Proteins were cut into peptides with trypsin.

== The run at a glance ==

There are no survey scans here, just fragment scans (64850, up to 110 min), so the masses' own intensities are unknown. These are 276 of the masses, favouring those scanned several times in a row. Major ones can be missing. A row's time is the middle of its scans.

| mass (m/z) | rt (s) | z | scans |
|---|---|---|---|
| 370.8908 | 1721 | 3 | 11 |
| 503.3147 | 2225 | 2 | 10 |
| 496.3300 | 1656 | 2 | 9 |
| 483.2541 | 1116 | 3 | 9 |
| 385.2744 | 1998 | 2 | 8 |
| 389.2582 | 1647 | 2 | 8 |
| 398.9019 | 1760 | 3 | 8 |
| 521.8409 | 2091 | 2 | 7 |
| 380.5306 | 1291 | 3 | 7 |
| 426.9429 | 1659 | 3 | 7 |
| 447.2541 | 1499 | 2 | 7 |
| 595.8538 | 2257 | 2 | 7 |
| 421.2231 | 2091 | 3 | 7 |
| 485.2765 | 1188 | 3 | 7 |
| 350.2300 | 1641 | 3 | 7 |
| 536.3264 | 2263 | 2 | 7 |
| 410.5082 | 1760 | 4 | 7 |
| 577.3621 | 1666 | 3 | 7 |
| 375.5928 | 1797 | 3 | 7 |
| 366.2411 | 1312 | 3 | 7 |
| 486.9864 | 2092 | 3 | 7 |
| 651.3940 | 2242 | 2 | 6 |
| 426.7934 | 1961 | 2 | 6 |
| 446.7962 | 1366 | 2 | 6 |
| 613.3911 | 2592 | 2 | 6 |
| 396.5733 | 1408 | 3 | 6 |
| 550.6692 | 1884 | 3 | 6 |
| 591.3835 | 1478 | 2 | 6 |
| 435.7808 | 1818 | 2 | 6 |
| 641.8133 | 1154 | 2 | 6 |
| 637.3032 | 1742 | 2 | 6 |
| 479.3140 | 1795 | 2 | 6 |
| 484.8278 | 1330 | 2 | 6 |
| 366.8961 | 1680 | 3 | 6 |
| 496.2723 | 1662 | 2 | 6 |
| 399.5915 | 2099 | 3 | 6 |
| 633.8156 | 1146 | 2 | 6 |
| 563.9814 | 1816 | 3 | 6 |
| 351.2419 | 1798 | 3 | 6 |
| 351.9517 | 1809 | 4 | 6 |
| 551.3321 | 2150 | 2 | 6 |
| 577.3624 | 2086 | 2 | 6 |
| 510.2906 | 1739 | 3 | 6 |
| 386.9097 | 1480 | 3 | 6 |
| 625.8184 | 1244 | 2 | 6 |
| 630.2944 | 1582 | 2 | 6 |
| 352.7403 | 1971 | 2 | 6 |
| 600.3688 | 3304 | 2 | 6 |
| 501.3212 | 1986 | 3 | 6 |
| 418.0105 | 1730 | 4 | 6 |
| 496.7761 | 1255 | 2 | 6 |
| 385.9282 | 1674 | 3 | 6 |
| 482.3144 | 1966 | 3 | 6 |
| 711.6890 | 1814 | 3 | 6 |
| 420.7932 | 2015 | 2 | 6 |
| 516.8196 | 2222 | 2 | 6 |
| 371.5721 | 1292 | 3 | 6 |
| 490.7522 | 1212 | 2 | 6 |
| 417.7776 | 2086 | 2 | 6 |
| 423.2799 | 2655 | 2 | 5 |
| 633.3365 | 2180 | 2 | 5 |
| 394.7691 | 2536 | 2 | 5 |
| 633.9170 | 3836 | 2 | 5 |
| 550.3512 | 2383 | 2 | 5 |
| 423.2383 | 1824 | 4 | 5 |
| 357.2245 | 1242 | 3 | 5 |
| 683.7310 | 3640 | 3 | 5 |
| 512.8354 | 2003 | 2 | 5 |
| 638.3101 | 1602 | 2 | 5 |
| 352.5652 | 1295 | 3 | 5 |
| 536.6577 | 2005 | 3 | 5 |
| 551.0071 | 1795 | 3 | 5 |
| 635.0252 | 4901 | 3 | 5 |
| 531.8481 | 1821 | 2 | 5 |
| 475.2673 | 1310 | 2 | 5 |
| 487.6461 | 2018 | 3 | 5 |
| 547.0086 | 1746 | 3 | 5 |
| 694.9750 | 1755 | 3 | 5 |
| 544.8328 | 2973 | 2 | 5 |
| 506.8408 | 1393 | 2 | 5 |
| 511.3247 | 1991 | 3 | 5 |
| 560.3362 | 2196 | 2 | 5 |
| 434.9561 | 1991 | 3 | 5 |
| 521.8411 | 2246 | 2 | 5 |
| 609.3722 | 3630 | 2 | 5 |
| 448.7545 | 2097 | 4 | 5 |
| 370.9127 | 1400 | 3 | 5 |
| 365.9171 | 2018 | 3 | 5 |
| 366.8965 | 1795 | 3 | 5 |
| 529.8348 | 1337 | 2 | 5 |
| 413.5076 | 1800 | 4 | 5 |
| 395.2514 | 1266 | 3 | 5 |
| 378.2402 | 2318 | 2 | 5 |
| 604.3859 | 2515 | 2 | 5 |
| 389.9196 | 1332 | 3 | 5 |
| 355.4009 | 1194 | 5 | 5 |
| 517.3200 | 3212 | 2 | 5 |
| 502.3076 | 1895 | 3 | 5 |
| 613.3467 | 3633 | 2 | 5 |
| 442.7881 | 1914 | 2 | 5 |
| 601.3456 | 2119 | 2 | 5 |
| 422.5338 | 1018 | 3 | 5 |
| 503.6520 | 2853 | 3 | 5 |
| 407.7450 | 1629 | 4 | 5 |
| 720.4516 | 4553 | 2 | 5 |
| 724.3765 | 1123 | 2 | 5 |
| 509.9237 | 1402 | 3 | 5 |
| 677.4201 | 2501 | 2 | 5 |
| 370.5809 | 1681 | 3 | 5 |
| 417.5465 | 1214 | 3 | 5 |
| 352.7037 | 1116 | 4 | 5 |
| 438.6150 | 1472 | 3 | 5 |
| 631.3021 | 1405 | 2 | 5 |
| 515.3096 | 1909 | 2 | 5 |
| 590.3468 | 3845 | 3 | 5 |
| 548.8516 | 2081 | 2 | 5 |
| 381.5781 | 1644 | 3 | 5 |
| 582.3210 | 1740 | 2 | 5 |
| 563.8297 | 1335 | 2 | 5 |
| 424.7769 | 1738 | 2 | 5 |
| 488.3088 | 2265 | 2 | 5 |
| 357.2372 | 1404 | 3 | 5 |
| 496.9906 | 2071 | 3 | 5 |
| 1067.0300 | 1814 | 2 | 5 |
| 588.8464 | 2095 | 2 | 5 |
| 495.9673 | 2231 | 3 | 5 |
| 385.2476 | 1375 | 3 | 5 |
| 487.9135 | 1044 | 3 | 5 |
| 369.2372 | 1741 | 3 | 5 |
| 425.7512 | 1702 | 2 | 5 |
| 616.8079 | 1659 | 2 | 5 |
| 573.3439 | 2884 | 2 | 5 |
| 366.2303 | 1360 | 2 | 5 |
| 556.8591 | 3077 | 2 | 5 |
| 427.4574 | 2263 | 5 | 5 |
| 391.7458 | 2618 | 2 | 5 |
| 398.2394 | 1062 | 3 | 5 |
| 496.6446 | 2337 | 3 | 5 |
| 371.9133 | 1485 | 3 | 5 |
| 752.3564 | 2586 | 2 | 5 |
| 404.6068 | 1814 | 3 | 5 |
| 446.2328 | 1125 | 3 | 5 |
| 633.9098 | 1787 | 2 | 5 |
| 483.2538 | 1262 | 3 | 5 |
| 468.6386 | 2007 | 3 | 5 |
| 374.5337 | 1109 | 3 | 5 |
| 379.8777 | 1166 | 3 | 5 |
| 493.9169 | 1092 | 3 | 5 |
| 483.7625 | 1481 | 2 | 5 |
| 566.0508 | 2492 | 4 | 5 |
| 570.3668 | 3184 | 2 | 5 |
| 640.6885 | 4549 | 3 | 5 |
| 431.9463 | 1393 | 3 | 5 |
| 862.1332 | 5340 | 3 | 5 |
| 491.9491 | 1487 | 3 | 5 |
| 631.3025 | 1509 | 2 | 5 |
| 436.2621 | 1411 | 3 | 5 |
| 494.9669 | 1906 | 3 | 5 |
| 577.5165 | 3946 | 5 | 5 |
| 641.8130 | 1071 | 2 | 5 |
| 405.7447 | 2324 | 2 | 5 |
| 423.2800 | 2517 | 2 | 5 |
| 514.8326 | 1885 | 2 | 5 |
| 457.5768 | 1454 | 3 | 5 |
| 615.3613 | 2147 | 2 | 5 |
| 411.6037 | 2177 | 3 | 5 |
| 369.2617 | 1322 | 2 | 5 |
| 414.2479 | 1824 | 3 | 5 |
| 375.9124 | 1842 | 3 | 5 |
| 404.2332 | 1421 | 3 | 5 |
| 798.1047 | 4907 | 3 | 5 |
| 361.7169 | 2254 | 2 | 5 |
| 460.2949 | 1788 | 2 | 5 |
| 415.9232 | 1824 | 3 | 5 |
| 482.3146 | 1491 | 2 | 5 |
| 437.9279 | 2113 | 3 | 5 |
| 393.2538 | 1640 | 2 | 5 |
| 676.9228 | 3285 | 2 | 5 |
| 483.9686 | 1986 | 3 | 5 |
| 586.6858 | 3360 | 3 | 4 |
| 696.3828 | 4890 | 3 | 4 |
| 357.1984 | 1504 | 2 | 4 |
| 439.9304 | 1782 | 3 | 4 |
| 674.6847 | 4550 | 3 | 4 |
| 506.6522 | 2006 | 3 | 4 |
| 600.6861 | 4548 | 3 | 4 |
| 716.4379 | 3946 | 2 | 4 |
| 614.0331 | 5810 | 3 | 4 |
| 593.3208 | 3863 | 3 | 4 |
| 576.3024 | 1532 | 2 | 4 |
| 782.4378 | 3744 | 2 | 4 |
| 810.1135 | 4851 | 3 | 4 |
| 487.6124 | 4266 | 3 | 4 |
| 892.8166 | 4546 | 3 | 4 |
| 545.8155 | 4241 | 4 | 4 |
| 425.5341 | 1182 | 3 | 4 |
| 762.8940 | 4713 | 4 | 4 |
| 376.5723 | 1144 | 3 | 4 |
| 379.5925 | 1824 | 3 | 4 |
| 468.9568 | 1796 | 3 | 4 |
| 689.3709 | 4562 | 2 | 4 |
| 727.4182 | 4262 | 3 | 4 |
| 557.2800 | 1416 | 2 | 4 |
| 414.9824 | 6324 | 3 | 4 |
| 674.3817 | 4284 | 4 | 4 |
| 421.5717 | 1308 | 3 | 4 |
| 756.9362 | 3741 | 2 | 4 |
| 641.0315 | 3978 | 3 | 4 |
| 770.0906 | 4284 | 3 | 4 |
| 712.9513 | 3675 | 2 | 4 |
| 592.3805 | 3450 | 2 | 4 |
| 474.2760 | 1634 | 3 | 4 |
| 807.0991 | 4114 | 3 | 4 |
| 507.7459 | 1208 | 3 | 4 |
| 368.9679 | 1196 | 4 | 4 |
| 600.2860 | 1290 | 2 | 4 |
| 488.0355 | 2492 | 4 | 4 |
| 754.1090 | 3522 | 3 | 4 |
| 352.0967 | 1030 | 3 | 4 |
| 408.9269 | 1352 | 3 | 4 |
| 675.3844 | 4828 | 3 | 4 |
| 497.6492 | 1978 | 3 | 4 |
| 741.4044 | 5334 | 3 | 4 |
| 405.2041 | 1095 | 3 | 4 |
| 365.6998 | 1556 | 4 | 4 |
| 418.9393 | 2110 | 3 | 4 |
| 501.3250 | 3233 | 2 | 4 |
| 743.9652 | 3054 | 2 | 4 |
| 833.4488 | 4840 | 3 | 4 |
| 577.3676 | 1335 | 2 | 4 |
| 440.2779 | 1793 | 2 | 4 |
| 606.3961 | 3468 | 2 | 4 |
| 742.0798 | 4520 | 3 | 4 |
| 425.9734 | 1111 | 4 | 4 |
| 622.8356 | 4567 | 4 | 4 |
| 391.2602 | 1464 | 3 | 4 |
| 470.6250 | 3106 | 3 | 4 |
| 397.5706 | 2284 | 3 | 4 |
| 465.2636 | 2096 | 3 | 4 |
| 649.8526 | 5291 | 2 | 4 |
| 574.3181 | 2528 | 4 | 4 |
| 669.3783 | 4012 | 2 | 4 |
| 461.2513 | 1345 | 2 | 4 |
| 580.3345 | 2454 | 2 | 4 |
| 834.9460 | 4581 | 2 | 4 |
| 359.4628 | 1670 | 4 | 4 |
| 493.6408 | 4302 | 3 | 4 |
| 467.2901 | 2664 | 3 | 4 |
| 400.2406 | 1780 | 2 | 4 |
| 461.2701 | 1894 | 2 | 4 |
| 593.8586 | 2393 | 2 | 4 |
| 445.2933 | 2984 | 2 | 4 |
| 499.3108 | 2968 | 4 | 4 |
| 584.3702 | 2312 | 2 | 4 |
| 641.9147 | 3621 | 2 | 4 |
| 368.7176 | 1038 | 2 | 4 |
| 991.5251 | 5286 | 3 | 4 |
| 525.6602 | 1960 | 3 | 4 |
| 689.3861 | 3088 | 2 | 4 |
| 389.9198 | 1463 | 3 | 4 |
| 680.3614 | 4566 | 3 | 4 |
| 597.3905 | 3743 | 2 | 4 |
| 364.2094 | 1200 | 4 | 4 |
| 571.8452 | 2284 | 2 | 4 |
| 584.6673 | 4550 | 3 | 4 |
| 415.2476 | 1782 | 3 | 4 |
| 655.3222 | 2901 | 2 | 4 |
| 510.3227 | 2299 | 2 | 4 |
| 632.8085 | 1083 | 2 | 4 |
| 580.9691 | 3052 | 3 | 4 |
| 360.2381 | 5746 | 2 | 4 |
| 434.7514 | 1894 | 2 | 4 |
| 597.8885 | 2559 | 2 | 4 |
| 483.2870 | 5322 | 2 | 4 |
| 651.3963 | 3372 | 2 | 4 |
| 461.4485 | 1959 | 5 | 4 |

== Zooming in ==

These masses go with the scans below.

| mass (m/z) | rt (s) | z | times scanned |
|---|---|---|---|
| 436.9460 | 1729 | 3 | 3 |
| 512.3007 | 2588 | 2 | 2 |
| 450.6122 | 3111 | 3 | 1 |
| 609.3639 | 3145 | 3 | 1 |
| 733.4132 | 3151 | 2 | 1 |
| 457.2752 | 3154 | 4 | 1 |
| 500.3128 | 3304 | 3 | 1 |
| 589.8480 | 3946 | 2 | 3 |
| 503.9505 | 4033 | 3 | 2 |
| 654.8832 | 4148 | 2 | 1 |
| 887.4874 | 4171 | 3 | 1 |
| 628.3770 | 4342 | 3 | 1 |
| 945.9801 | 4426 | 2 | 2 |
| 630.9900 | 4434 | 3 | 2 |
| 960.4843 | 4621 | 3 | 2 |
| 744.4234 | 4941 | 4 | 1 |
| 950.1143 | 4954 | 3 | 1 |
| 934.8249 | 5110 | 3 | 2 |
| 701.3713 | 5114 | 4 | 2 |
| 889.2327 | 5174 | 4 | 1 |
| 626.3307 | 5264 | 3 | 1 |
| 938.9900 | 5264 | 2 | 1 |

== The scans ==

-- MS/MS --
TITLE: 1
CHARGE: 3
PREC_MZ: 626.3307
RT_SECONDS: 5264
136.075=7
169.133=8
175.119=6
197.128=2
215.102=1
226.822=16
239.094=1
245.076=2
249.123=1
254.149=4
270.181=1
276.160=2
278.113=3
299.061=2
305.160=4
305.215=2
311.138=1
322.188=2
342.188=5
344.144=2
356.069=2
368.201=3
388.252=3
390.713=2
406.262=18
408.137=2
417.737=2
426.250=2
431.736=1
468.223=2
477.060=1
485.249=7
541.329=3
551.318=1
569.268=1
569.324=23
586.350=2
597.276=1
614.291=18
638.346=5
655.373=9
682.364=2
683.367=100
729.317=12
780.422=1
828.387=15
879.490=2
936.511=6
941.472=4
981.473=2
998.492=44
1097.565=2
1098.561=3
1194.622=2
Fragment ions: 175.119 = y1 +R, 322.188 = y2 +F, 485.249 = y3 +Y, 614.291 = y4 +E, 729.317 = y5 +D, 828.387 = y6 +V, 941.472 = y7 +I, 998.492 = y8 +G, 1097.565 = y9 +V, 1194.622 = y10 +P, 406.262 = b1 +[+304.2071]-T, 569.324 = b2 +Y, 683.367 = b3 +N, 780.422 = b4 +P, 879.490 = b5 +V, 936.511 = b6 +G, 305.160 = y2-NH3, 468.223 = y3-NH3, 981.473 = y8-NH3, 551.318 = b2-H2O, 541.329 = a2, 655.373 = a3, 169.133 = PV-CO internal, 197.128 = PV internal, 215.102 = VD internal, 245.076 = DE internal, 254.149 = PVG internal, 270.181 = VGI internal, 278.113 = YN internal, 311.138 = YF internal, 344.144 = VDE internal, 408.137 = DEY internal, 136.075 = imm(Y), 305.215 = cleaved tag
Peptide: [+304.2071]-TYNPVGIVDEYFR
Estimated probability: 99%

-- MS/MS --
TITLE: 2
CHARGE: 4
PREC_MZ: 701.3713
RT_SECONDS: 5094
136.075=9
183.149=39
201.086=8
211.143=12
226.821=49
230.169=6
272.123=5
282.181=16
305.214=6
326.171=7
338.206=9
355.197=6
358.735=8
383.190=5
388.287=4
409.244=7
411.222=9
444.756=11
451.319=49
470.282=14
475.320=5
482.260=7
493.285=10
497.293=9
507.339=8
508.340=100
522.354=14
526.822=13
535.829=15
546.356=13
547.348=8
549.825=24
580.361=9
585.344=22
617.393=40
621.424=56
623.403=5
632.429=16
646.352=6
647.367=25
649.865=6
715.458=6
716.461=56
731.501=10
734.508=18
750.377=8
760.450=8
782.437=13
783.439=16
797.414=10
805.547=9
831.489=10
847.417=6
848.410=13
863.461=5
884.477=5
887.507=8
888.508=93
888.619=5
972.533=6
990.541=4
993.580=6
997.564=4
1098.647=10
Fragment ions: 451.319 = y1 +K[+304.2071], 522.354 = y2 +A, 623.403 = y3 +T, 884.477 = y5 +C[+57.0215]T, 997.564 = y6 +I, 647.367 = b3 +[+304.2071]-VNE, 760.450 = b4 +I, 990.541 = b6 +ET, 972.533 = b6-H2O, 136.075 = imm(Y), 305.214 = cleaved tag
Peptide: [+304.2071]-VNEIETYMDGVHLIC[+57.0215]TTAK[+304.2071]
Estimated probability: 90%
Likely co-fragmented peptide: [+304.2071]-TILVPIDISDSELTQR (3+, m/z 702.07): 632.429 = b3, 646.352 = y5, 731.501 = b4, 848.410 = y7

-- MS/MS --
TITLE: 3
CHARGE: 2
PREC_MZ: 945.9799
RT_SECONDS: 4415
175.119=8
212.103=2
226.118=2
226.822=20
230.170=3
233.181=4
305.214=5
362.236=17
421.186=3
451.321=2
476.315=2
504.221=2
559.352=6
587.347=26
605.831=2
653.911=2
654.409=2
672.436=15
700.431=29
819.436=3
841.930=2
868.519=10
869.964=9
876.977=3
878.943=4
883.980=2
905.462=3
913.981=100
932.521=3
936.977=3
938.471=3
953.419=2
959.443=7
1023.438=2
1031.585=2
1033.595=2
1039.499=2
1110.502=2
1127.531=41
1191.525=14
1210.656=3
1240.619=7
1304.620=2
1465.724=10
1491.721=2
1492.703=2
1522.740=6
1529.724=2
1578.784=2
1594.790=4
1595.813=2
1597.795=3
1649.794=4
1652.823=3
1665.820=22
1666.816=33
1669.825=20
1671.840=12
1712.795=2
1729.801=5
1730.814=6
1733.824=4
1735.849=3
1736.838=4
Fragment ions: 175.119 = y1 +R, 421.186 = y3 +MD, 1023.438 = y8, 1191.525 = y10 +PA, 1304.620 = y11 +L, 1529.724 = y13 +PQ, 362.236 = b1 +[+304.2071]-G, 587.347 = b3 +PQ, 700.431 = b4 +L, 868.519 = b6 +PA, 1210.656 = b9 +PNM, 504.221 = y4-CH4SO, 959.443 = y8-CH4SO, 1127.531 = y10-CH4SO, 1240.619 = y11-CH4SO, 1465.724 = y13-CH4SO, 559.352 = a3, 672.436 = a4, 913.981 = parent-CH4SO^2, 936.977 = parent-H2O^2, 305.214 = cleaved tag
Peptide: [+304.2071]-GPQLPAPNMLM[+15.9949]MDR
Estimated probability: 90%
Also possible: [+304.2071]-GPQLPAPNMLMM[+15.9949]DR (5%)
Too few site-determining ions to place the modification firmly.

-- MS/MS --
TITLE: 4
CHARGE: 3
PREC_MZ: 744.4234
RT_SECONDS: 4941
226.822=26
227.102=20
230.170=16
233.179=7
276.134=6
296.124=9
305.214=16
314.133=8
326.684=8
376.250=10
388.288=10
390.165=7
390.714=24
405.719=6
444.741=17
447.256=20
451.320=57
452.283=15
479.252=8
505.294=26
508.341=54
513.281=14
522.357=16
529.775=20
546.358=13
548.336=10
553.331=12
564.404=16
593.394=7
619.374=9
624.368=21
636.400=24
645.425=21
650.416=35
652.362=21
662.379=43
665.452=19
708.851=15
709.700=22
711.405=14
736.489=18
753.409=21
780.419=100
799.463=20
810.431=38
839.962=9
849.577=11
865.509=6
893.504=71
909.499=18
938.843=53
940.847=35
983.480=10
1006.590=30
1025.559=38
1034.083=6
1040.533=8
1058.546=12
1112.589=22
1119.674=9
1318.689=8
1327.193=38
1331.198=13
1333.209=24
Fragment ions: 451.320 = y1 +K[+304.2071], 508.341 = y2 +G, 636.400 = y3 +Q, 799.463 = y4 +Y, 1025.559 = y6 +PE, 513.281 = y6^2, 1112.589 = y7 +S, 376.250 = b1 +[+304.2071]-A, 505.294 = b2 +E, 652.362 = b3 +F, 780.419 = b4 +Q, 893.504 = b5 +I, 1006.590 = b6 +I, 1119.674 = b7 +I, 619.374 = y3-NH3, 624.368 = a3, 865.509 = a5, 296.124 = SPE-H2O internal, 314.133 = SPE internal, 390.165 = PEY internal, 305.214 = cleaved tag
Peptide: [+304.2071]-AEFQIIISPEYQGK[+304.2071]
Estimated probability: 99%

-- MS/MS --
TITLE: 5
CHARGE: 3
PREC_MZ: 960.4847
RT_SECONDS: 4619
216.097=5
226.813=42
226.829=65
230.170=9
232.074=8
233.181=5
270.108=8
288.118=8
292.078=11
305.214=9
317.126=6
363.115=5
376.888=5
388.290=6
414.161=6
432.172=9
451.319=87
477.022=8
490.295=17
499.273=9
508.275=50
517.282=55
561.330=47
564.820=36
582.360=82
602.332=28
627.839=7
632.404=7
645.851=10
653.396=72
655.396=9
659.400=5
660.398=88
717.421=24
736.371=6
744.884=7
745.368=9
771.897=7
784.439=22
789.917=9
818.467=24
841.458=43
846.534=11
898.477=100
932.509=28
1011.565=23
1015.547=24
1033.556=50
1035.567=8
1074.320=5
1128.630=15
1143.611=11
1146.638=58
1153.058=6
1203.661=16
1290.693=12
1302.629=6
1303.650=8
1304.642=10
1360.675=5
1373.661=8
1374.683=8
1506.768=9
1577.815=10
Fragment ions: 451.319 = y1 +K[+304.2071], 582.360 = y2 +M, 653.396 = y3 +A, 784.439 = y4 +M, 841.458 = y5 +G, 898.477 = y6 +G, 1011.565 = y7 +L, 1302.629 = y9 +C[+57.0215]M, 1373.661 = y10 +A, 490.295 = b2 +[+304.2071]-GQ, 561.330 = b3 +A, 660.398 = b4 +V, 717.421 = b5 +G, 818.467 = b6 +T, 932.509 = b7 +N, 1033.556 = b8 +T, 1146.638 = b9 +I, 1203.661 = b10 +G, 1290.693 = b11 +S, 1506.768 = b13 +SE, 1577.815 = b14 +A, 1015.547 = b8-H2O, 1128.630 = b9-H2O, 632.404 = a4, 216.097 = TN internal, 232.074 = AC[+57.0215] internal, 270.108 = SEA-H2O internal, 288.118 = SEA internal, 292.078 = C[+57.0215]M internal, 317.126 = GGMA internal, 363.115 = AC[+57.0215]M internal, 305.214 = cleaved tag
Peptide: [+304.2071]-GQAVGTNTIGSSEAC[+57.0215]MLGGMAMK[+304.2071]
Estimated probability: 99%

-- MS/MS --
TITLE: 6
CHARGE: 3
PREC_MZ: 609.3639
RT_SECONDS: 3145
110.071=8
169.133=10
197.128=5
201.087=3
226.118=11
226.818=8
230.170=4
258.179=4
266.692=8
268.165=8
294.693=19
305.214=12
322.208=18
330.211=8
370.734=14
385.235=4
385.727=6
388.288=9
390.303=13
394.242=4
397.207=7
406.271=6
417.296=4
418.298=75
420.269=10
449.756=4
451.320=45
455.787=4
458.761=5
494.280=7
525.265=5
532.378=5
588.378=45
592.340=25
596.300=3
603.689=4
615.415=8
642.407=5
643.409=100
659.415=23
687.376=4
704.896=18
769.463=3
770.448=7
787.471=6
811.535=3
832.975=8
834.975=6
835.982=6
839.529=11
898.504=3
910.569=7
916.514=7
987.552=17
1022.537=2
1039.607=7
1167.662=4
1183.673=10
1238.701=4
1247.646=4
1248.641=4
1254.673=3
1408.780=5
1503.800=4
Fragment ions: 451.320 = y1 +K[+304.2071], 588.378 = y2 +H, 294.693 = y2^2, 659.415 = y3 +A, 330.211 = y3^2, 787.471 = y4 +Q, 394.242 = y4^2, 916.514 = y5 +E, 458.761 = y5^2, 987.552 = y6 +A, 494.280 = y6^2, 1183.673 = y8 +PV, 592.340 = y8^2, 1408.780 = y10 +PQ, 704.896 = y10^2, 418.298 = b1 +[+304.2071]-L, 643.409 = b3 +PQ, 839.529 = b5 +PV, 910.569 = b6 +A, 1039.607 = b7 +E, 1167.662 = b8 +Q, 1238.701 = b9 +A, 769.463 = y4-H2O, 770.448 = y4-NH3, 385.727 = y4-NH3^2, 898.504 = y5-H2O, 449.756 = y5-H2O^2, 390.303 = a1, 615.415 = a3, 811.535 = a5, 603.689 = parent-NH3^3, 169.133 = PV-CO internal, 197.128 = PV internal, 201.087 = AE internal, 226.118 = PQ internal, 268.165 = PVA internal, 397.207 = PVAE internal, 525.265 = PVAEQ internal, 596.300 = PVAEQA internal, 110.071 = imm(H), 305.214 = cleaved tag
Peptide: [+304.2071]-LPQPVAEQAHK[+304.2071]
Estimated probability: 99%

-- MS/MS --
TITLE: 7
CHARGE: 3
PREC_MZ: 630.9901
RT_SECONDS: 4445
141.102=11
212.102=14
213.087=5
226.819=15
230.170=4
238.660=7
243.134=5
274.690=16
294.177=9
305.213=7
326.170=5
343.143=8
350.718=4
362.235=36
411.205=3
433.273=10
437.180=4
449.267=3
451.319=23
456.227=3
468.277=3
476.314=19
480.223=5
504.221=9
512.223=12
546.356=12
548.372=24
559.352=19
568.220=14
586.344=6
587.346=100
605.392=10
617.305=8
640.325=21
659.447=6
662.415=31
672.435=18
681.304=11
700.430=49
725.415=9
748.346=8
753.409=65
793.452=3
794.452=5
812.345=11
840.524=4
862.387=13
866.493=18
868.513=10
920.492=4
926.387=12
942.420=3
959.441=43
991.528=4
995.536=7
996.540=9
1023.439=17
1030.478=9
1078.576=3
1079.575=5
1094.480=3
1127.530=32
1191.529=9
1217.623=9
The same neutral mass as scan 3, in a different charge state. A modification may sit on another residue here, which would move the fragments between the two sites. The peaks in common include that scan's b1, b3, b4, b6, y8 and y10.
Fragment ions: 437.180 = y3 +M[+15.9949]DR, 568.220 = y4 +M, 681.304 = y5 +L, 812.345 = y6 +M, 926.387 = y7 +N, 1023.439 = y8 +P, 512.223 = y8^2, 1094.480 = y9 +A, 1191.529 = y10 +P, 362.235 = b1 +[+304.2071]-G, 587.346 = b3 +PQ, 700.430 = b4 +L, 868.513 = b6 +PA, 504.221 = y4-CH4SO, 617.305 = y5-CH4SO, 748.346 = y6-CH4SO, 862.387 = y7-CH4SO, 959.441 = y8-CH4SO, 480.223 = y8-CH4SO^2, 1030.478 = y9-CH4SO, 1127.530 = y10-CH4SO, 559.352 = a3, 672.435 = a4, 840.524 = a6, 343.143 = PNM internal, 456.227 = PNML internal, 305.213 = cleaved tag
Peptide: [+304.2071]-GPQLPAPNMLMM[+15.9949]DR
Estimated probability: 90%
Also possible: [+304.2071]-GPQLPAPNMLM[+15.9949]MDR (5%)
Too few site-determining ions to place the modification firmly.
Likely co-fragmented peptide: [+304.2071]-YDGLIETMGGPK[+304.2071] (3+, m/z 630.35): 451.319 = y1, 548.372 = y2, 605.392 = y3, 640.325 = b3, 662.415 = y4, 753.409 = b4, 793.452 = y5, 866.493 = b5, 995.536 = b6

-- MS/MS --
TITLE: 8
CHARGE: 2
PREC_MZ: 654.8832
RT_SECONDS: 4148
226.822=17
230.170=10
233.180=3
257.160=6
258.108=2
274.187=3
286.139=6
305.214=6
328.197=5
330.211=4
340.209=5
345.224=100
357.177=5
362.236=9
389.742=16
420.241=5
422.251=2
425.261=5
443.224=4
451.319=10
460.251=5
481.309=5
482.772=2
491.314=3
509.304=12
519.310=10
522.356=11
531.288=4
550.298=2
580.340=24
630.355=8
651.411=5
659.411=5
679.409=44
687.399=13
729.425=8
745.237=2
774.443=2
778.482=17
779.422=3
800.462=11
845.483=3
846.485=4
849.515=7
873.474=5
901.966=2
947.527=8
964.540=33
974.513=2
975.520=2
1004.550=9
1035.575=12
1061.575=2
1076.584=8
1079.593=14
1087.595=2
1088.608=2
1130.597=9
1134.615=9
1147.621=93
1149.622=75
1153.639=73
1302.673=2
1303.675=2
Fragment ions: 274.187 = y2 +VR, 345.224 = y3 +A, 460.251 = y4 +D, 531.288 = y5 +A, 630.355 = y6 +V, 729.425 = y7 +V, 800.462 = y8 +A, 947.527 = y9 +F, 362.236 = b1 +[+304.2071]-G, 509.304 = b2 +F, 580.340 = b3 +A, 679.409 = b4 +V, 778.482 = b5 +V, 849.515 = b6 +A, 964.540 = b7 +D, 1035.575 = b8 +A, 257.160 = y2-NH3, 328.197 = y3-NH3, 443.224 = y4-NH3, 481.309 = a2, 651.411 = a4, 258.108 = ADA internal, 286.139 = VAD internal, 357.177 = VADA internal, 305.214 = cleaved tag
Peptide: [+304.2071]-GFAVVADAVR
Estimated probability: 99%

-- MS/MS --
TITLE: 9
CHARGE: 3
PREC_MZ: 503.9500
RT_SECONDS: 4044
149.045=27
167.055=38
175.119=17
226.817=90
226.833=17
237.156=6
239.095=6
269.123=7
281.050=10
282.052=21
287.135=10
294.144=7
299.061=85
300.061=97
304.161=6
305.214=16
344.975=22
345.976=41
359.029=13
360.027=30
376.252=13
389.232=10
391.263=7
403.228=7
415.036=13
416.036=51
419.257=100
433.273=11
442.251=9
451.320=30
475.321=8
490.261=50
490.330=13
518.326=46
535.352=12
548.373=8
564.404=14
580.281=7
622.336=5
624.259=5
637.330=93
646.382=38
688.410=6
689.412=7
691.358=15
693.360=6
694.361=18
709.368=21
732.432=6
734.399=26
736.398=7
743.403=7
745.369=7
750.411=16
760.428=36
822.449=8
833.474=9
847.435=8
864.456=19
Fragment ions: 175.119 = y1 +R, 304.161 = y2 +E, 403.228 = y3 +V, 490.261 = y4 +S, 637.330 = y5 +F, 750.411 = y6 +I, 864.456 = y7 +N, 419.257 = b1 +[+304.2071]-N, 518.326 = b2 +V, 646.382 = b3 +Q, 760.428 = b4 +N, 287.135 = y2-NH3, 847.435 = y7-NH3, 743.403 = b4-NH3, 391.263 = a1, 490.330 = a2, 732.432 = a4, 305.214 = cleaved tag
Peptide: [+304.2071]-NVQNIFSVER
Estimated probability: 99%

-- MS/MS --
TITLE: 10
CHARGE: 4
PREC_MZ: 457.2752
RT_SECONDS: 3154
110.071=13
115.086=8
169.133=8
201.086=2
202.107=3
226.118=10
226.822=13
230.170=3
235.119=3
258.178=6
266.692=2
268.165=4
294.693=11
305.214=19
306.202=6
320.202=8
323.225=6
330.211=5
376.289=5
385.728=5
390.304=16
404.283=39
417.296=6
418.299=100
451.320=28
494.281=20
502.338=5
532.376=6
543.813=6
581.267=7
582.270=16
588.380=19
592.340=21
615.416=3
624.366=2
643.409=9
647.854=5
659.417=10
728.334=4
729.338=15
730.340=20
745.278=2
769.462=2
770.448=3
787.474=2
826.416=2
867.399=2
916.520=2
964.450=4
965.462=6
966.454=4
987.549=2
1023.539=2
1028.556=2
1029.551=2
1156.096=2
The same neutral mass as scan 6, in a different charge state and at about the same time. Shared peaks include that scan's y2^2, y3, y3^2, y4, y5, y6, y6^2 and y8^2.
Fragment ions: 451.320 = y1 +K[+304.2071], 588.380 = y2 +H, 294.693 = y2^2, 659.417 = y3 +A, 330.211 = y3^2, 787.474 = y4 +Q, 916.520 = y5 +E, 987.549 = y6 +A, 494.281 = y6^2, 543.813 = y7^2 +V, 592.340 = y8^2 +P, 418.299 = b1 +[+304.2071]-L, 643.409 = b3 +PQ, 769.462 = y4-H2O, 770.448 = y4-NH3, 385.728 = y4-NH3^2, 647.854 = y9-NH3^2, 390.304 = a1, 615.416 = a3, 201.086 = AE internal, 226.118 = PQ internal, 268.165 = PVA internal, 110.071 = imm(H), 305.214 = cleaved tag
Peptide: [+304.2071]-LPQPVAEQAHK[+304.2071]
Estimated probability: 99%

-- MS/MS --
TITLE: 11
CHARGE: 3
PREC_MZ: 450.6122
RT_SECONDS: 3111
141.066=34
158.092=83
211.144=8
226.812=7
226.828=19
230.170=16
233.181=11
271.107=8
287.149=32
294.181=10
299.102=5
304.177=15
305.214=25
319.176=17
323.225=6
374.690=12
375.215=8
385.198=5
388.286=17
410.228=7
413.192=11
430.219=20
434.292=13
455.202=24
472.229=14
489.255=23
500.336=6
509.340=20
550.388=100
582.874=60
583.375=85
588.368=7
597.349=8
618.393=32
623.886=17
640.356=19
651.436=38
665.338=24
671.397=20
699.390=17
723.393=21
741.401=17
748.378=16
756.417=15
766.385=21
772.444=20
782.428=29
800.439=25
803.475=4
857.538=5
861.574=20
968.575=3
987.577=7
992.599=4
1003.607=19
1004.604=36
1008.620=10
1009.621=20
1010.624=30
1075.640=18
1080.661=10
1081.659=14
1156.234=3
Fragment ions: 550.388 = y2 +VK[+304.2071], 651.436 = y3 +T, 861.574 = y5 +PL, 509.340 = y6^2 +R, 582.874 = y7^2 +F, 618.393 = y8^2 +A, 489.255 = b4, 699.390 = b6 +PL, 800.439 = b7 +T, 434.292 = y1-NH3, 500.336 = y6-H2O^2, 472.229 = b4-NH3, 782.428 = b7-H2O, 158.092 = a2, 671.397 = a6, 772.444 = a7, 375.215 = AFR internal, 305.214 = cleaved tag, 583.375 = y7^2 13C
Peptide: NAFRPLTVK[+304.2071]
Estimated probability: 99%

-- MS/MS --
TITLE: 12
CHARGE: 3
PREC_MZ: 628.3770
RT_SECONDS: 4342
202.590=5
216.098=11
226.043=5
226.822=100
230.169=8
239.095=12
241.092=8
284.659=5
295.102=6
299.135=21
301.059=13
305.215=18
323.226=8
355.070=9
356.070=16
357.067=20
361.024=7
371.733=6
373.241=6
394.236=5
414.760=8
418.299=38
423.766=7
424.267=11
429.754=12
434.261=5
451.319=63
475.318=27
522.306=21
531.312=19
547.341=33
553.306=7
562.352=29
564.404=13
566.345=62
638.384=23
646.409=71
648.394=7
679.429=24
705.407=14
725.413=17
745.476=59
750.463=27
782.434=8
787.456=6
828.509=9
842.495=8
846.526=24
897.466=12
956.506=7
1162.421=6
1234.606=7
Fragment ions: 451.319 = y1 +K[+304.2071], 566.345 = y2 +D, 679.429 = y3 +L, 750.463 = y4 +A, 418.299 = b1 +[+304.2071]-L, 547.341 = b2 +E, 646.409 = b3 +V, 745.476 = b4 +V, 846.526 = b5 +T, 828.509 = b5-H2O, 216.098 = TN internal, 305.215 = cleaved tag
Peptide: [+304.2071]-LEVVTNTAALDK[+304.2071] via the M+1 peak
Estimated probability: 99%

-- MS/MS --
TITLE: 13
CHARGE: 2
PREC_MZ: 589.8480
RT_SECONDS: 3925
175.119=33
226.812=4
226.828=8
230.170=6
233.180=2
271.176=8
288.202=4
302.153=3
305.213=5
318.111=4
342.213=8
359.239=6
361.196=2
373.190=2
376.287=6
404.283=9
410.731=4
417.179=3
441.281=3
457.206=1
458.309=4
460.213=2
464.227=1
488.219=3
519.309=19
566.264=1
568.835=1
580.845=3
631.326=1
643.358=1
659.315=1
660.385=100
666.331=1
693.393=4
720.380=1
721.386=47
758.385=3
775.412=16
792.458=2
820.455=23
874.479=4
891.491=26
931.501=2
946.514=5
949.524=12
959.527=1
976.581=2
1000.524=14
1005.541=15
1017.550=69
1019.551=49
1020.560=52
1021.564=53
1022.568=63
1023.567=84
Fragment ions: 175.119 = y1 +R, 288.202 = y2 +L, 359.239 = y3 +A, 458.309 = y4 +V, 660.385 = y6 +AM, 775.412 = y7 +D, 404.283 = b1 +[+304.2071]-V, 519.309 = b2 +D, 721.386 = b4 +AM, 820.455 = b5 +V, 891.491 = b6 +A, 271.176 = y2-NH3, 342.213 = y3-NH3, 441.281 = y4-NH3, 643.358 = y6-NH3, 758.385 = y7-NH3, 376.287 = a1, 693.393 = a4, 792.458 = a5, 580.845 = parent-H2O^2, 302.153 = AMV internal, 318.111 = DAM internal, 373.190 = AMVA internal, 417.179 = DAMV internal, 305.213 = cleaved tag
Peptide: [+304.2071]-VDAMVALR
Estimated probability: 99%

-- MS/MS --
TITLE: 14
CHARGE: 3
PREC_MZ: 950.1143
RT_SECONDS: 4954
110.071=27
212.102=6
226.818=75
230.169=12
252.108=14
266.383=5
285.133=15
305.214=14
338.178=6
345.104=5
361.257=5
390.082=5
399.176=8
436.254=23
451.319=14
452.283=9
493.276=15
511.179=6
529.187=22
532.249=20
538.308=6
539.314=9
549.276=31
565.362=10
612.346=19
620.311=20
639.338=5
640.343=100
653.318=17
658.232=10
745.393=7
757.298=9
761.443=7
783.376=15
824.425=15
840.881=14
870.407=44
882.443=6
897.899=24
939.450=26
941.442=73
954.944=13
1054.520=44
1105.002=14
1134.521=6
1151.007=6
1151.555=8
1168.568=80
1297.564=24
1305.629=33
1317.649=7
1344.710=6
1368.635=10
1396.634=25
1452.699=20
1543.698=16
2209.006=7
Fragment ions: 338.178 = y2 +YR, 549.276 = y4 +PN, 620.311 = y5 +A, 783.376 = y6 +Y, 870.407 = y7 +S, 941.442 = y8 +A, 1054.520 = y9 +L, 1168.568 = y10 +N, 1305.629 = y11 +H, 653.318 = y11^2, 1452.699 = y12 +F, 2209.006 = y20, 1105.002 = y20^2, 436.254 = b1 +[+304.2071]-M, 493.276 = b2 +G, 640.343 = b3 +F, 824.425 = b5 +PS, 939.450 = b6 +D, 1297.564 = b10, 1396.634 = b11 +V, 1543.698 = b12 +F, 840.881 = b13^2 +H, 897.899 = b14^2 +N, 532.249 = y4-NH3, 1151.555 = y10-NH3, 612.346 = a3, 1368.635 = a11, 212.102 = PN internal, 252.108 = HN internal, 285.133 = FH internal, 345.104 = DGGD internal, 399.176 = FHN internal, 529.187 = PSDGGD internal, 110.071 = imm(H), 305.214 = cleaved tag
Peptide: [+304.2071]-MGFPSDGGDEVFHNLASYAPNYR
Estimated probability: 99%

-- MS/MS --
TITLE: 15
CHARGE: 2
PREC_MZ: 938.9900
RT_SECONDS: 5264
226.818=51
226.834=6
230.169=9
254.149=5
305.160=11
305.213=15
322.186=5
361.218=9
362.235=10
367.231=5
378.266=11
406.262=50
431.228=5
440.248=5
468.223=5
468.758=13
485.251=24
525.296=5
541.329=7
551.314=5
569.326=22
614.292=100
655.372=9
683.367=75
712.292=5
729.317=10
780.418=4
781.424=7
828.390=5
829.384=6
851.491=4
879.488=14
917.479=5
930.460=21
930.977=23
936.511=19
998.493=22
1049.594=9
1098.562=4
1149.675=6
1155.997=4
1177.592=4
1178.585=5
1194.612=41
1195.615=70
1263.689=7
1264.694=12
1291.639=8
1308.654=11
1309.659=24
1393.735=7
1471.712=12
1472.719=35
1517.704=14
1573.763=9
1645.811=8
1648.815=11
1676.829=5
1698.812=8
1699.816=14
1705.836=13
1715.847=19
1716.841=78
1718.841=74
Same neutral mass as scan 1, in a different charge state and at about the same time. The peaks in common include that scan's b6, y2, y3, y4, y5, y6, y8 and y10.
Fragment ions: 322.186 = y2 +FR, 485.251 = y3 +Y, 614.292 = y4 +E, 729.317 = y5 +D, 828.390 = y6 +V, 998.493 = y8 +GI, 1194.612 = y10 +PV, 1308.654 = y11 +N, 1471.712 = y12 +Y, 406.262 = b1 +[+304.2071]-T, 569.326 = b2 +Y, 683.367 = b3 +N, 780.418 = b4 +P, 879.488 = b5 +V, 936.511 = b6 +G, 1049.594 = b7 +I, 1263.689 = b9 +VD, 305.160 = y2-NH3, 468.223 = y3-NH3, 712.292 = y5-NH3, 1177.592 = y10-NH3, 1291.639 = y11-NH3, 551.314 = b2-H2O, 378.266 = a1, 541.329 = a2, 655.372 = a3, 851.491 = a5, 254.149 = PVG internal, 367.231 = PVGI internal, 305.213 = cleaved tag
Peptide: [+304.2071]-TYNPVGIVDEYFR
Estimated probability: 99%

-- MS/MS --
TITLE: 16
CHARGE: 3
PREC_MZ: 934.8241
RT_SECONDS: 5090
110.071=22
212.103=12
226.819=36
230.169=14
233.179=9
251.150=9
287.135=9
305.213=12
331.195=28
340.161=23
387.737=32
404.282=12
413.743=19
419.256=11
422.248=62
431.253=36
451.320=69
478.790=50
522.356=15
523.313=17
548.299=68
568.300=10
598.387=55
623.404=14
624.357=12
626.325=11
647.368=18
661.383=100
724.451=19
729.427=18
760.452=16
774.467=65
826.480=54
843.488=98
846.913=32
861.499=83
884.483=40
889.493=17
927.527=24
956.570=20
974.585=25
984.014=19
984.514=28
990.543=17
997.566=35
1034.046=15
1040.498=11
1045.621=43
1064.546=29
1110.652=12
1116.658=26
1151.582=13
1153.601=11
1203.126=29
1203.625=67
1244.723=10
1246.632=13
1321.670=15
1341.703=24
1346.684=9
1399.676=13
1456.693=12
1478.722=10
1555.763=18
Same neutral mass as scan 2, at another charge and at about the same time. Shared peaks include scan 2's b3, b4, b6, y1, y2, y3, y5 and y6.
Fragment ions: 451.320 = y1 +K[+304.2071], 522.356 = y2 +A, 623.404 = y3 +T, 724.451 = y4 +T, 884.483 = y5 +C[+57.0215], 997.566 = y6 +I, 1110.652 = y7 +L, 624.357 = y8^2 +H, 404.282 = b1 +[+304.2071]-V, 647.368 = b3 +NE, 760.452 = b4 +I, 889.493 = b5 +E, 990.543 = b6 +T, 1153.601 = b7 +Y, 1399.676 = b9 +MD, 1456.693 = b10 +G, 1555.763 = b11 +V, 846.913 = b12^2 +H, 861.499 = a5, 110.071 = imm(H), 305.213 = cleaved tag
Peptide: [+304.2071]-VNEIETYMDGVHLIC[+57.0215]TTAK[+304.2071]
Estimated probability: 99%

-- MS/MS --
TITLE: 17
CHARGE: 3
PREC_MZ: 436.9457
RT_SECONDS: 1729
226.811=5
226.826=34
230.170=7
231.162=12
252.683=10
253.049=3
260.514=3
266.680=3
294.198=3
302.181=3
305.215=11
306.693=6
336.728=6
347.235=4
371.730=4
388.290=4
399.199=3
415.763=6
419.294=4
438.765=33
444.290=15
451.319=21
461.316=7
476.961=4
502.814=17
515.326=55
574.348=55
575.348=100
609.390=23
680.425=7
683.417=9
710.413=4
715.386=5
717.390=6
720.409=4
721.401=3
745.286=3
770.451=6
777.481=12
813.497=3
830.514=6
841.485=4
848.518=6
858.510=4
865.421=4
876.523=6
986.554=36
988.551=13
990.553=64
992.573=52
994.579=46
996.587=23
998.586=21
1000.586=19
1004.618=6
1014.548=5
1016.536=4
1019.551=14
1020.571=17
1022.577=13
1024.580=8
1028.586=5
Fragment ions: 451.319 = y1 +K[+304.2071], 609.390 = y3 +SA, 680.425 = y4 +A, 777.481 = y5 +P, 848.518 = y6 +A, 461.316 = b1 +[+304.2071]-R, 231.162 = b1^2, 266.680 = b2^2 +A, 858.510 = b6, 830.514 = y6-H2O, 515.326 = b2-NH3, 306.693 = b3-NH3^2, 683.417 = b4-NH3, 770.451 = b5-NH3, 841.485 = b6-NH3, 305.215 = cleaved tag
Peptide: [+304.2071]-RAPASAK[+304.2071]
Estimated probability: 99%

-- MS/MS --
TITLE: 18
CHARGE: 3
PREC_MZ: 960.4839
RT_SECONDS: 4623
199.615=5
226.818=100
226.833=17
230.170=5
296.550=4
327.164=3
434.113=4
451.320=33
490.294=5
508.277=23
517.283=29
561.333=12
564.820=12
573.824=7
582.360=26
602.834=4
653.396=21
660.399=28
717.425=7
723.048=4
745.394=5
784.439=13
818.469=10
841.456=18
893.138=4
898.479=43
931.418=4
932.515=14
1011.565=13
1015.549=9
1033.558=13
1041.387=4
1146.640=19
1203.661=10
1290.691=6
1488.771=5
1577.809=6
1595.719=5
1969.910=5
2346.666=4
Same precursor as scan 5 and at about the same time. Recurring here: that scan's b14, y1, y2, y3, y4, y5, y6 and y7.
Fragment ions: 451.320 = y1 +K[+304.2071], 582.360 = y2 +M, 653.396 = y3 +A, 784.439 = y4 +M, 841.456 = y5 +G, 898.479 = y6 +G, 1011.565 = y7 +L, 490.294 = b2 +[+304.2071]-GQ, 561.333 = b3 +A, 660.399 = b4 +V, 717.425 = b5 +G, 818.469 = b6 +T, 932.515 = b7 +N, 1033.558 = b8 +T, 1146.640 = b9 +I, 1203.661 = b10 +G, 1290.691 = b11 +S, 1577.809 = b14 +SEA, 1015.549 = b8-H2O, 1488.771 = b13-H2O
Peptide: [+304.2071]-GQAVGTNTIGSSEAC[+57.0215]MLGGMAMK[+304.2071]
Estimated probability: 99%

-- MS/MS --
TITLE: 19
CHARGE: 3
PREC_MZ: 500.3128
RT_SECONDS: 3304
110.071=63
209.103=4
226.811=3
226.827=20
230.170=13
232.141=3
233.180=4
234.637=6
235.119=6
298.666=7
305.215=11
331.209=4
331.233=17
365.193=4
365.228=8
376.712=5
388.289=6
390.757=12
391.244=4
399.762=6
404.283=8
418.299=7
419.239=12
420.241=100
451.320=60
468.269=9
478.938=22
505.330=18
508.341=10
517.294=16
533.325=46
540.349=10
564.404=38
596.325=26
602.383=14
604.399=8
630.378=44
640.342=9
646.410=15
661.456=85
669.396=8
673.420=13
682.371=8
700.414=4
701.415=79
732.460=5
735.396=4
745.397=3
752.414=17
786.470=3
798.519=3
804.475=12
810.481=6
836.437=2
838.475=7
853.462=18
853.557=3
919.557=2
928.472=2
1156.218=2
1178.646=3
Fragment ions: 451.320 = y1 +K[+304.2071], 564.404 = y2 +L, 661.456 = y3 +P, 331.233 = y3^2, 798.519 = y4 +H, 399.762 = y4^2, 540.349 = y7^2 +PLA, 420.241 = b1 +[+304.2071]-D, 517.294 = b2 +P, 630.378 = b3 +L, 701.415 = b4 +A, 838.475 = b5 +H, 468.269 = b6^2 +P, 391.244 = y4-NH3^2, 602.383 = a3, 673.420 = a4, 810.481 = a5, 209.103 = AH internal, 235.119 = HP internal, 419.239 = PLAH internal, 110.071 = imm(H), 305.215 = cleaved tag
Peptide: [+304.2071]-DPLAHPLK[+304.2071]
Estimated probability: 99%

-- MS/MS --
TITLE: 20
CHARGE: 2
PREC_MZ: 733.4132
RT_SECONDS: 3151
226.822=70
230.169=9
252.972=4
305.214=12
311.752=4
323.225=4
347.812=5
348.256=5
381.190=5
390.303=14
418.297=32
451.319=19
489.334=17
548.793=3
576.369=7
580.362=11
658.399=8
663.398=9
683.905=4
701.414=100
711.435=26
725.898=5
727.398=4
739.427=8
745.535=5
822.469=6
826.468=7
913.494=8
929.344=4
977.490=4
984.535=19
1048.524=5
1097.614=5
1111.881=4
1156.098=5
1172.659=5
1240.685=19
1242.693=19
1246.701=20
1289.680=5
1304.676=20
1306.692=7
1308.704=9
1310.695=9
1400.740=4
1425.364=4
Fragment ions: 451.319 = y1 +K[+304.2071], 580.362 = y2 +E, 727.398 = y3 +M[+15.9949], 977.490 = y5 +SY, 1048.524 = y6 +A, 418.297 = b1 +[+304.2071]-L, 489.334 = b2 +A, 576.369 = b3 +S, 739.427 = b4 +Y, 663.398 = y3-CH4SO, 913.494 = y5-CH4SO, 984.535 = y6-CH4SO, 822.469 = b5-CH4SO, 390.303 = a1, 711.435 = a4, 701.414 = parent-CH4SO^2, 305.214 = cleaved tag
Peptide: [+304.2071]-LASYM[+15.9949]EK[+304.2071]
Estimated probability: 99%

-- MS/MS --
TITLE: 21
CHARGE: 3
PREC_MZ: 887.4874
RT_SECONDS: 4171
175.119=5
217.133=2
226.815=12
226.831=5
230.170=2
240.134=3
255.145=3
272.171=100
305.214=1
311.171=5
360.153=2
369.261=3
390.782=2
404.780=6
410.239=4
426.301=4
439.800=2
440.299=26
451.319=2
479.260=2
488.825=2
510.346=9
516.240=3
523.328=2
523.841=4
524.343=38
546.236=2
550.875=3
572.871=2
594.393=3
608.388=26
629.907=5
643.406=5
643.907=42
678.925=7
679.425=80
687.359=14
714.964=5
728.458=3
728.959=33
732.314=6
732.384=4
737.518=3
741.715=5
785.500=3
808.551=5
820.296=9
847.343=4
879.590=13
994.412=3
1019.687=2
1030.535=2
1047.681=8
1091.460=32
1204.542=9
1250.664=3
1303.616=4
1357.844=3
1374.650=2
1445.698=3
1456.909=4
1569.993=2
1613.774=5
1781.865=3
Fragment ions: 175.119 = y1 +R, 272.171 = y2 +P, 516.240 = y4 +ED, 732.314 = y6 +TD, 847.343 = y7 +D, 994.412 = y8 +F, 1091.460 = y9 +P, 546.236 = y9^2, 1204.542 = y10 +I, 1303.616 = y11 +V, 1374.650 = y12 +A, 1445.698 = y13 +A, 1613.774 = y15 +PA, 1781.865 = y17 +PA, 737.518 = b1 +[+304.2071]-K[+304.2071], 369.261 = b1^2, 808.551 = b2 +A, 404.780 = b2^2, 879.590 = b3 +A, 440.299 = b3^2, 488.825 = b4^2 +P, 1047.681 = b5 +A, 524.343 = b5^2, 572.871 = b6^2 +P, 608.388 = b7^2 +A, 643.907 = b8^2 +A, 1357.844 = b9 +A, 679.425 = b9^2, 1456.909 = b10 +V, 728.959 = b10^2, 1569.993 = b11 +I, 785.500 = b11^2, 255.145 = y2-NH3, 1019.687 = a5, 240.134 = AAP internal, 311.171 = AAPA internal, 360.153 = PFD internal, 410.239 = PAAAV internal, 479.260 = PAPAAA internal, 305.214 = cleaved tag
Peptide: [+304.2071]-K[+304.2071]AAPAPAAAVIPFDTDEDPR
Estimated probability: 99%

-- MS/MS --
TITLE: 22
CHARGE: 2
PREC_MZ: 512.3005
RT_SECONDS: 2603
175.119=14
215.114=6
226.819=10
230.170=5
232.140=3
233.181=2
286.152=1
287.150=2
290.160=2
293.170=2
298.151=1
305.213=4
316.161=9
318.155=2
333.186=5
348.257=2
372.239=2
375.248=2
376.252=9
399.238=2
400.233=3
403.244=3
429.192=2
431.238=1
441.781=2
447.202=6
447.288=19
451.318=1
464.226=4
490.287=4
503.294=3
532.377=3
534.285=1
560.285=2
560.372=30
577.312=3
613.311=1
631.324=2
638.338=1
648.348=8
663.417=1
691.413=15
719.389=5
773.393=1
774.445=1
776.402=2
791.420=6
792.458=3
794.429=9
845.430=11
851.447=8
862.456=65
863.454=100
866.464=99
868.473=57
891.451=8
Fragment ions: 175.119 = y1 +R, 232.140 = y2 +G, 333.186 = y3 +T, 464.226 = y4 +M, 577.312 = y5 +I, 648.348 = y6 +A, 376.252 = b1 +[+304.2071]-A, 447.288 = b2 +A, 560.372 = b3 +I, 691.413 = b4 +M, 792.458 = b5 +T, 215.114 = y2-NH3, 316.161 = y3-NH3, 447.202 = y4-NH3, 560.285 = y5-NH3, 631.324 = y6-NH3, 774.445 = b5-H2O, 348.257 = a1, 532.377 = a3, 663.417 = a4, 503.294 = parent-H2O^2, 305.213 = cleaved tag
Peptide: [+304.2071]-AAIMTGR
Estimated probability: 99%

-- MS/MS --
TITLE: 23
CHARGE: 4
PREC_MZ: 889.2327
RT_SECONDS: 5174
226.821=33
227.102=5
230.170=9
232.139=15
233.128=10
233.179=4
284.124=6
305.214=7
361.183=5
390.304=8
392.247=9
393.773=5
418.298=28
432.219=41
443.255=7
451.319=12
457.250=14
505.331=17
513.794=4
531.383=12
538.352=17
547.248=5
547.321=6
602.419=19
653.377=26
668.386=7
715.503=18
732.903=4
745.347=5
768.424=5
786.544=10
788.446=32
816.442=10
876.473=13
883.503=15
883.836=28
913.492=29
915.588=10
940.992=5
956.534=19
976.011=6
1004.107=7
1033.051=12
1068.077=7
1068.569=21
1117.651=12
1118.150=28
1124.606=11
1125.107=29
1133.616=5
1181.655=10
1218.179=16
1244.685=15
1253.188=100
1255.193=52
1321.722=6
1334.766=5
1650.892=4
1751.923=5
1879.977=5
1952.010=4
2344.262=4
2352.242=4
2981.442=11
Fragment ions: 451.319 = y1 +K[+304.2071], 538.352 = y2 +S, 653.377 = y3 +N[+0.9840], 816.442 = y4 +Y, 913.492 = y5 +P, 457.250 = y5^2, 513.794 = y6^2 +L, 392.247 = b1 +[+304.2071]-S, 505.331 = b2 +I, 788.446 = b5 +PAD, 956.534 = b7 +PA, 1068.077 = b18^2, 1133.616 = b19^2 +M, 1124.606 = b19-H2O^2, 284.124 = PAD internal, 305.214 = cleaved tag
Peptide: [+304.2071]-SIPADPAPELGLDTSRPIMYVLPYN[+0.9840]SK[+304.2071]
Estimated probability: 90%

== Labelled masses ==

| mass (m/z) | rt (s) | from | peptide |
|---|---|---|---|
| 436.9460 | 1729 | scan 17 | [+304.2071]-RAPASAK[+304.2071] |
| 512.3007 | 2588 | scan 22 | [+304.2071]-AAIMTGR |
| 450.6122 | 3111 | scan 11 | NAFRPLTVK[+304.2071] |
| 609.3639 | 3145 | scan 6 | [+304.2071]-LPQPVAEQAHK[+304.2071] |
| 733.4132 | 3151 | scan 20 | [+304.2071]-LASYM[+15.9949]EK[+304.2071] |
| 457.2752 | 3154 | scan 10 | [+304.2071]-LPQPVAEQAHK[+304.2071] |
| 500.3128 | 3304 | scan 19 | [+304.2071]-DPLAHPLK[+304.2071] |
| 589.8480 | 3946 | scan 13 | [+304.2071]-VDAMVALR |
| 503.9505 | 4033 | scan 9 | [+304.2071]-NVQNIFSVER |
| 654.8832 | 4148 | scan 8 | [+304.2071]-GFAVVADAVR |
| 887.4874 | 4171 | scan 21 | [+304.2071]-K[+304.2071]AAPAPAAAVIPFDTDEDPR |
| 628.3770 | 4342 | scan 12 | [+304.2071]-LEVVTNTAALDK[+304.2071] via the M+1 peak |
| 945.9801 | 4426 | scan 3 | [+304.2071]-GPQLPAPNMLM[+15.9949]MDR (site uncertain) |
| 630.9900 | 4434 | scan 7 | [+304.2071]-GPQLPAPNMLMM[+15.9949]DR (site uncertain) |
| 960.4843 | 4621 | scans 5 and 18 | [+304.2071]-GQAVGTNTIGSSEAC[+57.0215]MLGGMAMK[+304.2071] |
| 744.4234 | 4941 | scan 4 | [+304.2071]-AEFQIIISPEYQGK[+304.2071] |
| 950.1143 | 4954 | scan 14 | [+304.2071]-MGFPSDGGDEVFHNLASYAPNYR |
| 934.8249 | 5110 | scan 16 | [+304.2071]-VNEIETYMDGVHLIC[+57.0215]TTAK[+304.2071] |
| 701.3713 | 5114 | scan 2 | [+304.2071]-VNEIETYMDGVHLIC[+57.0215]TTAK[+304.2071] |
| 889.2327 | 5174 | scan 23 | [+304.2071]-SIPADPAPELGLDTSRPIMYVLPYN[+0.9840]SK[+304.2071] |
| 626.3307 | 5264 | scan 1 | [+304.2071]-TYNPVGIVDEYFR |
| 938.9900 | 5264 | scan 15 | [+304.2071]-TYNPVGIVDEYFR |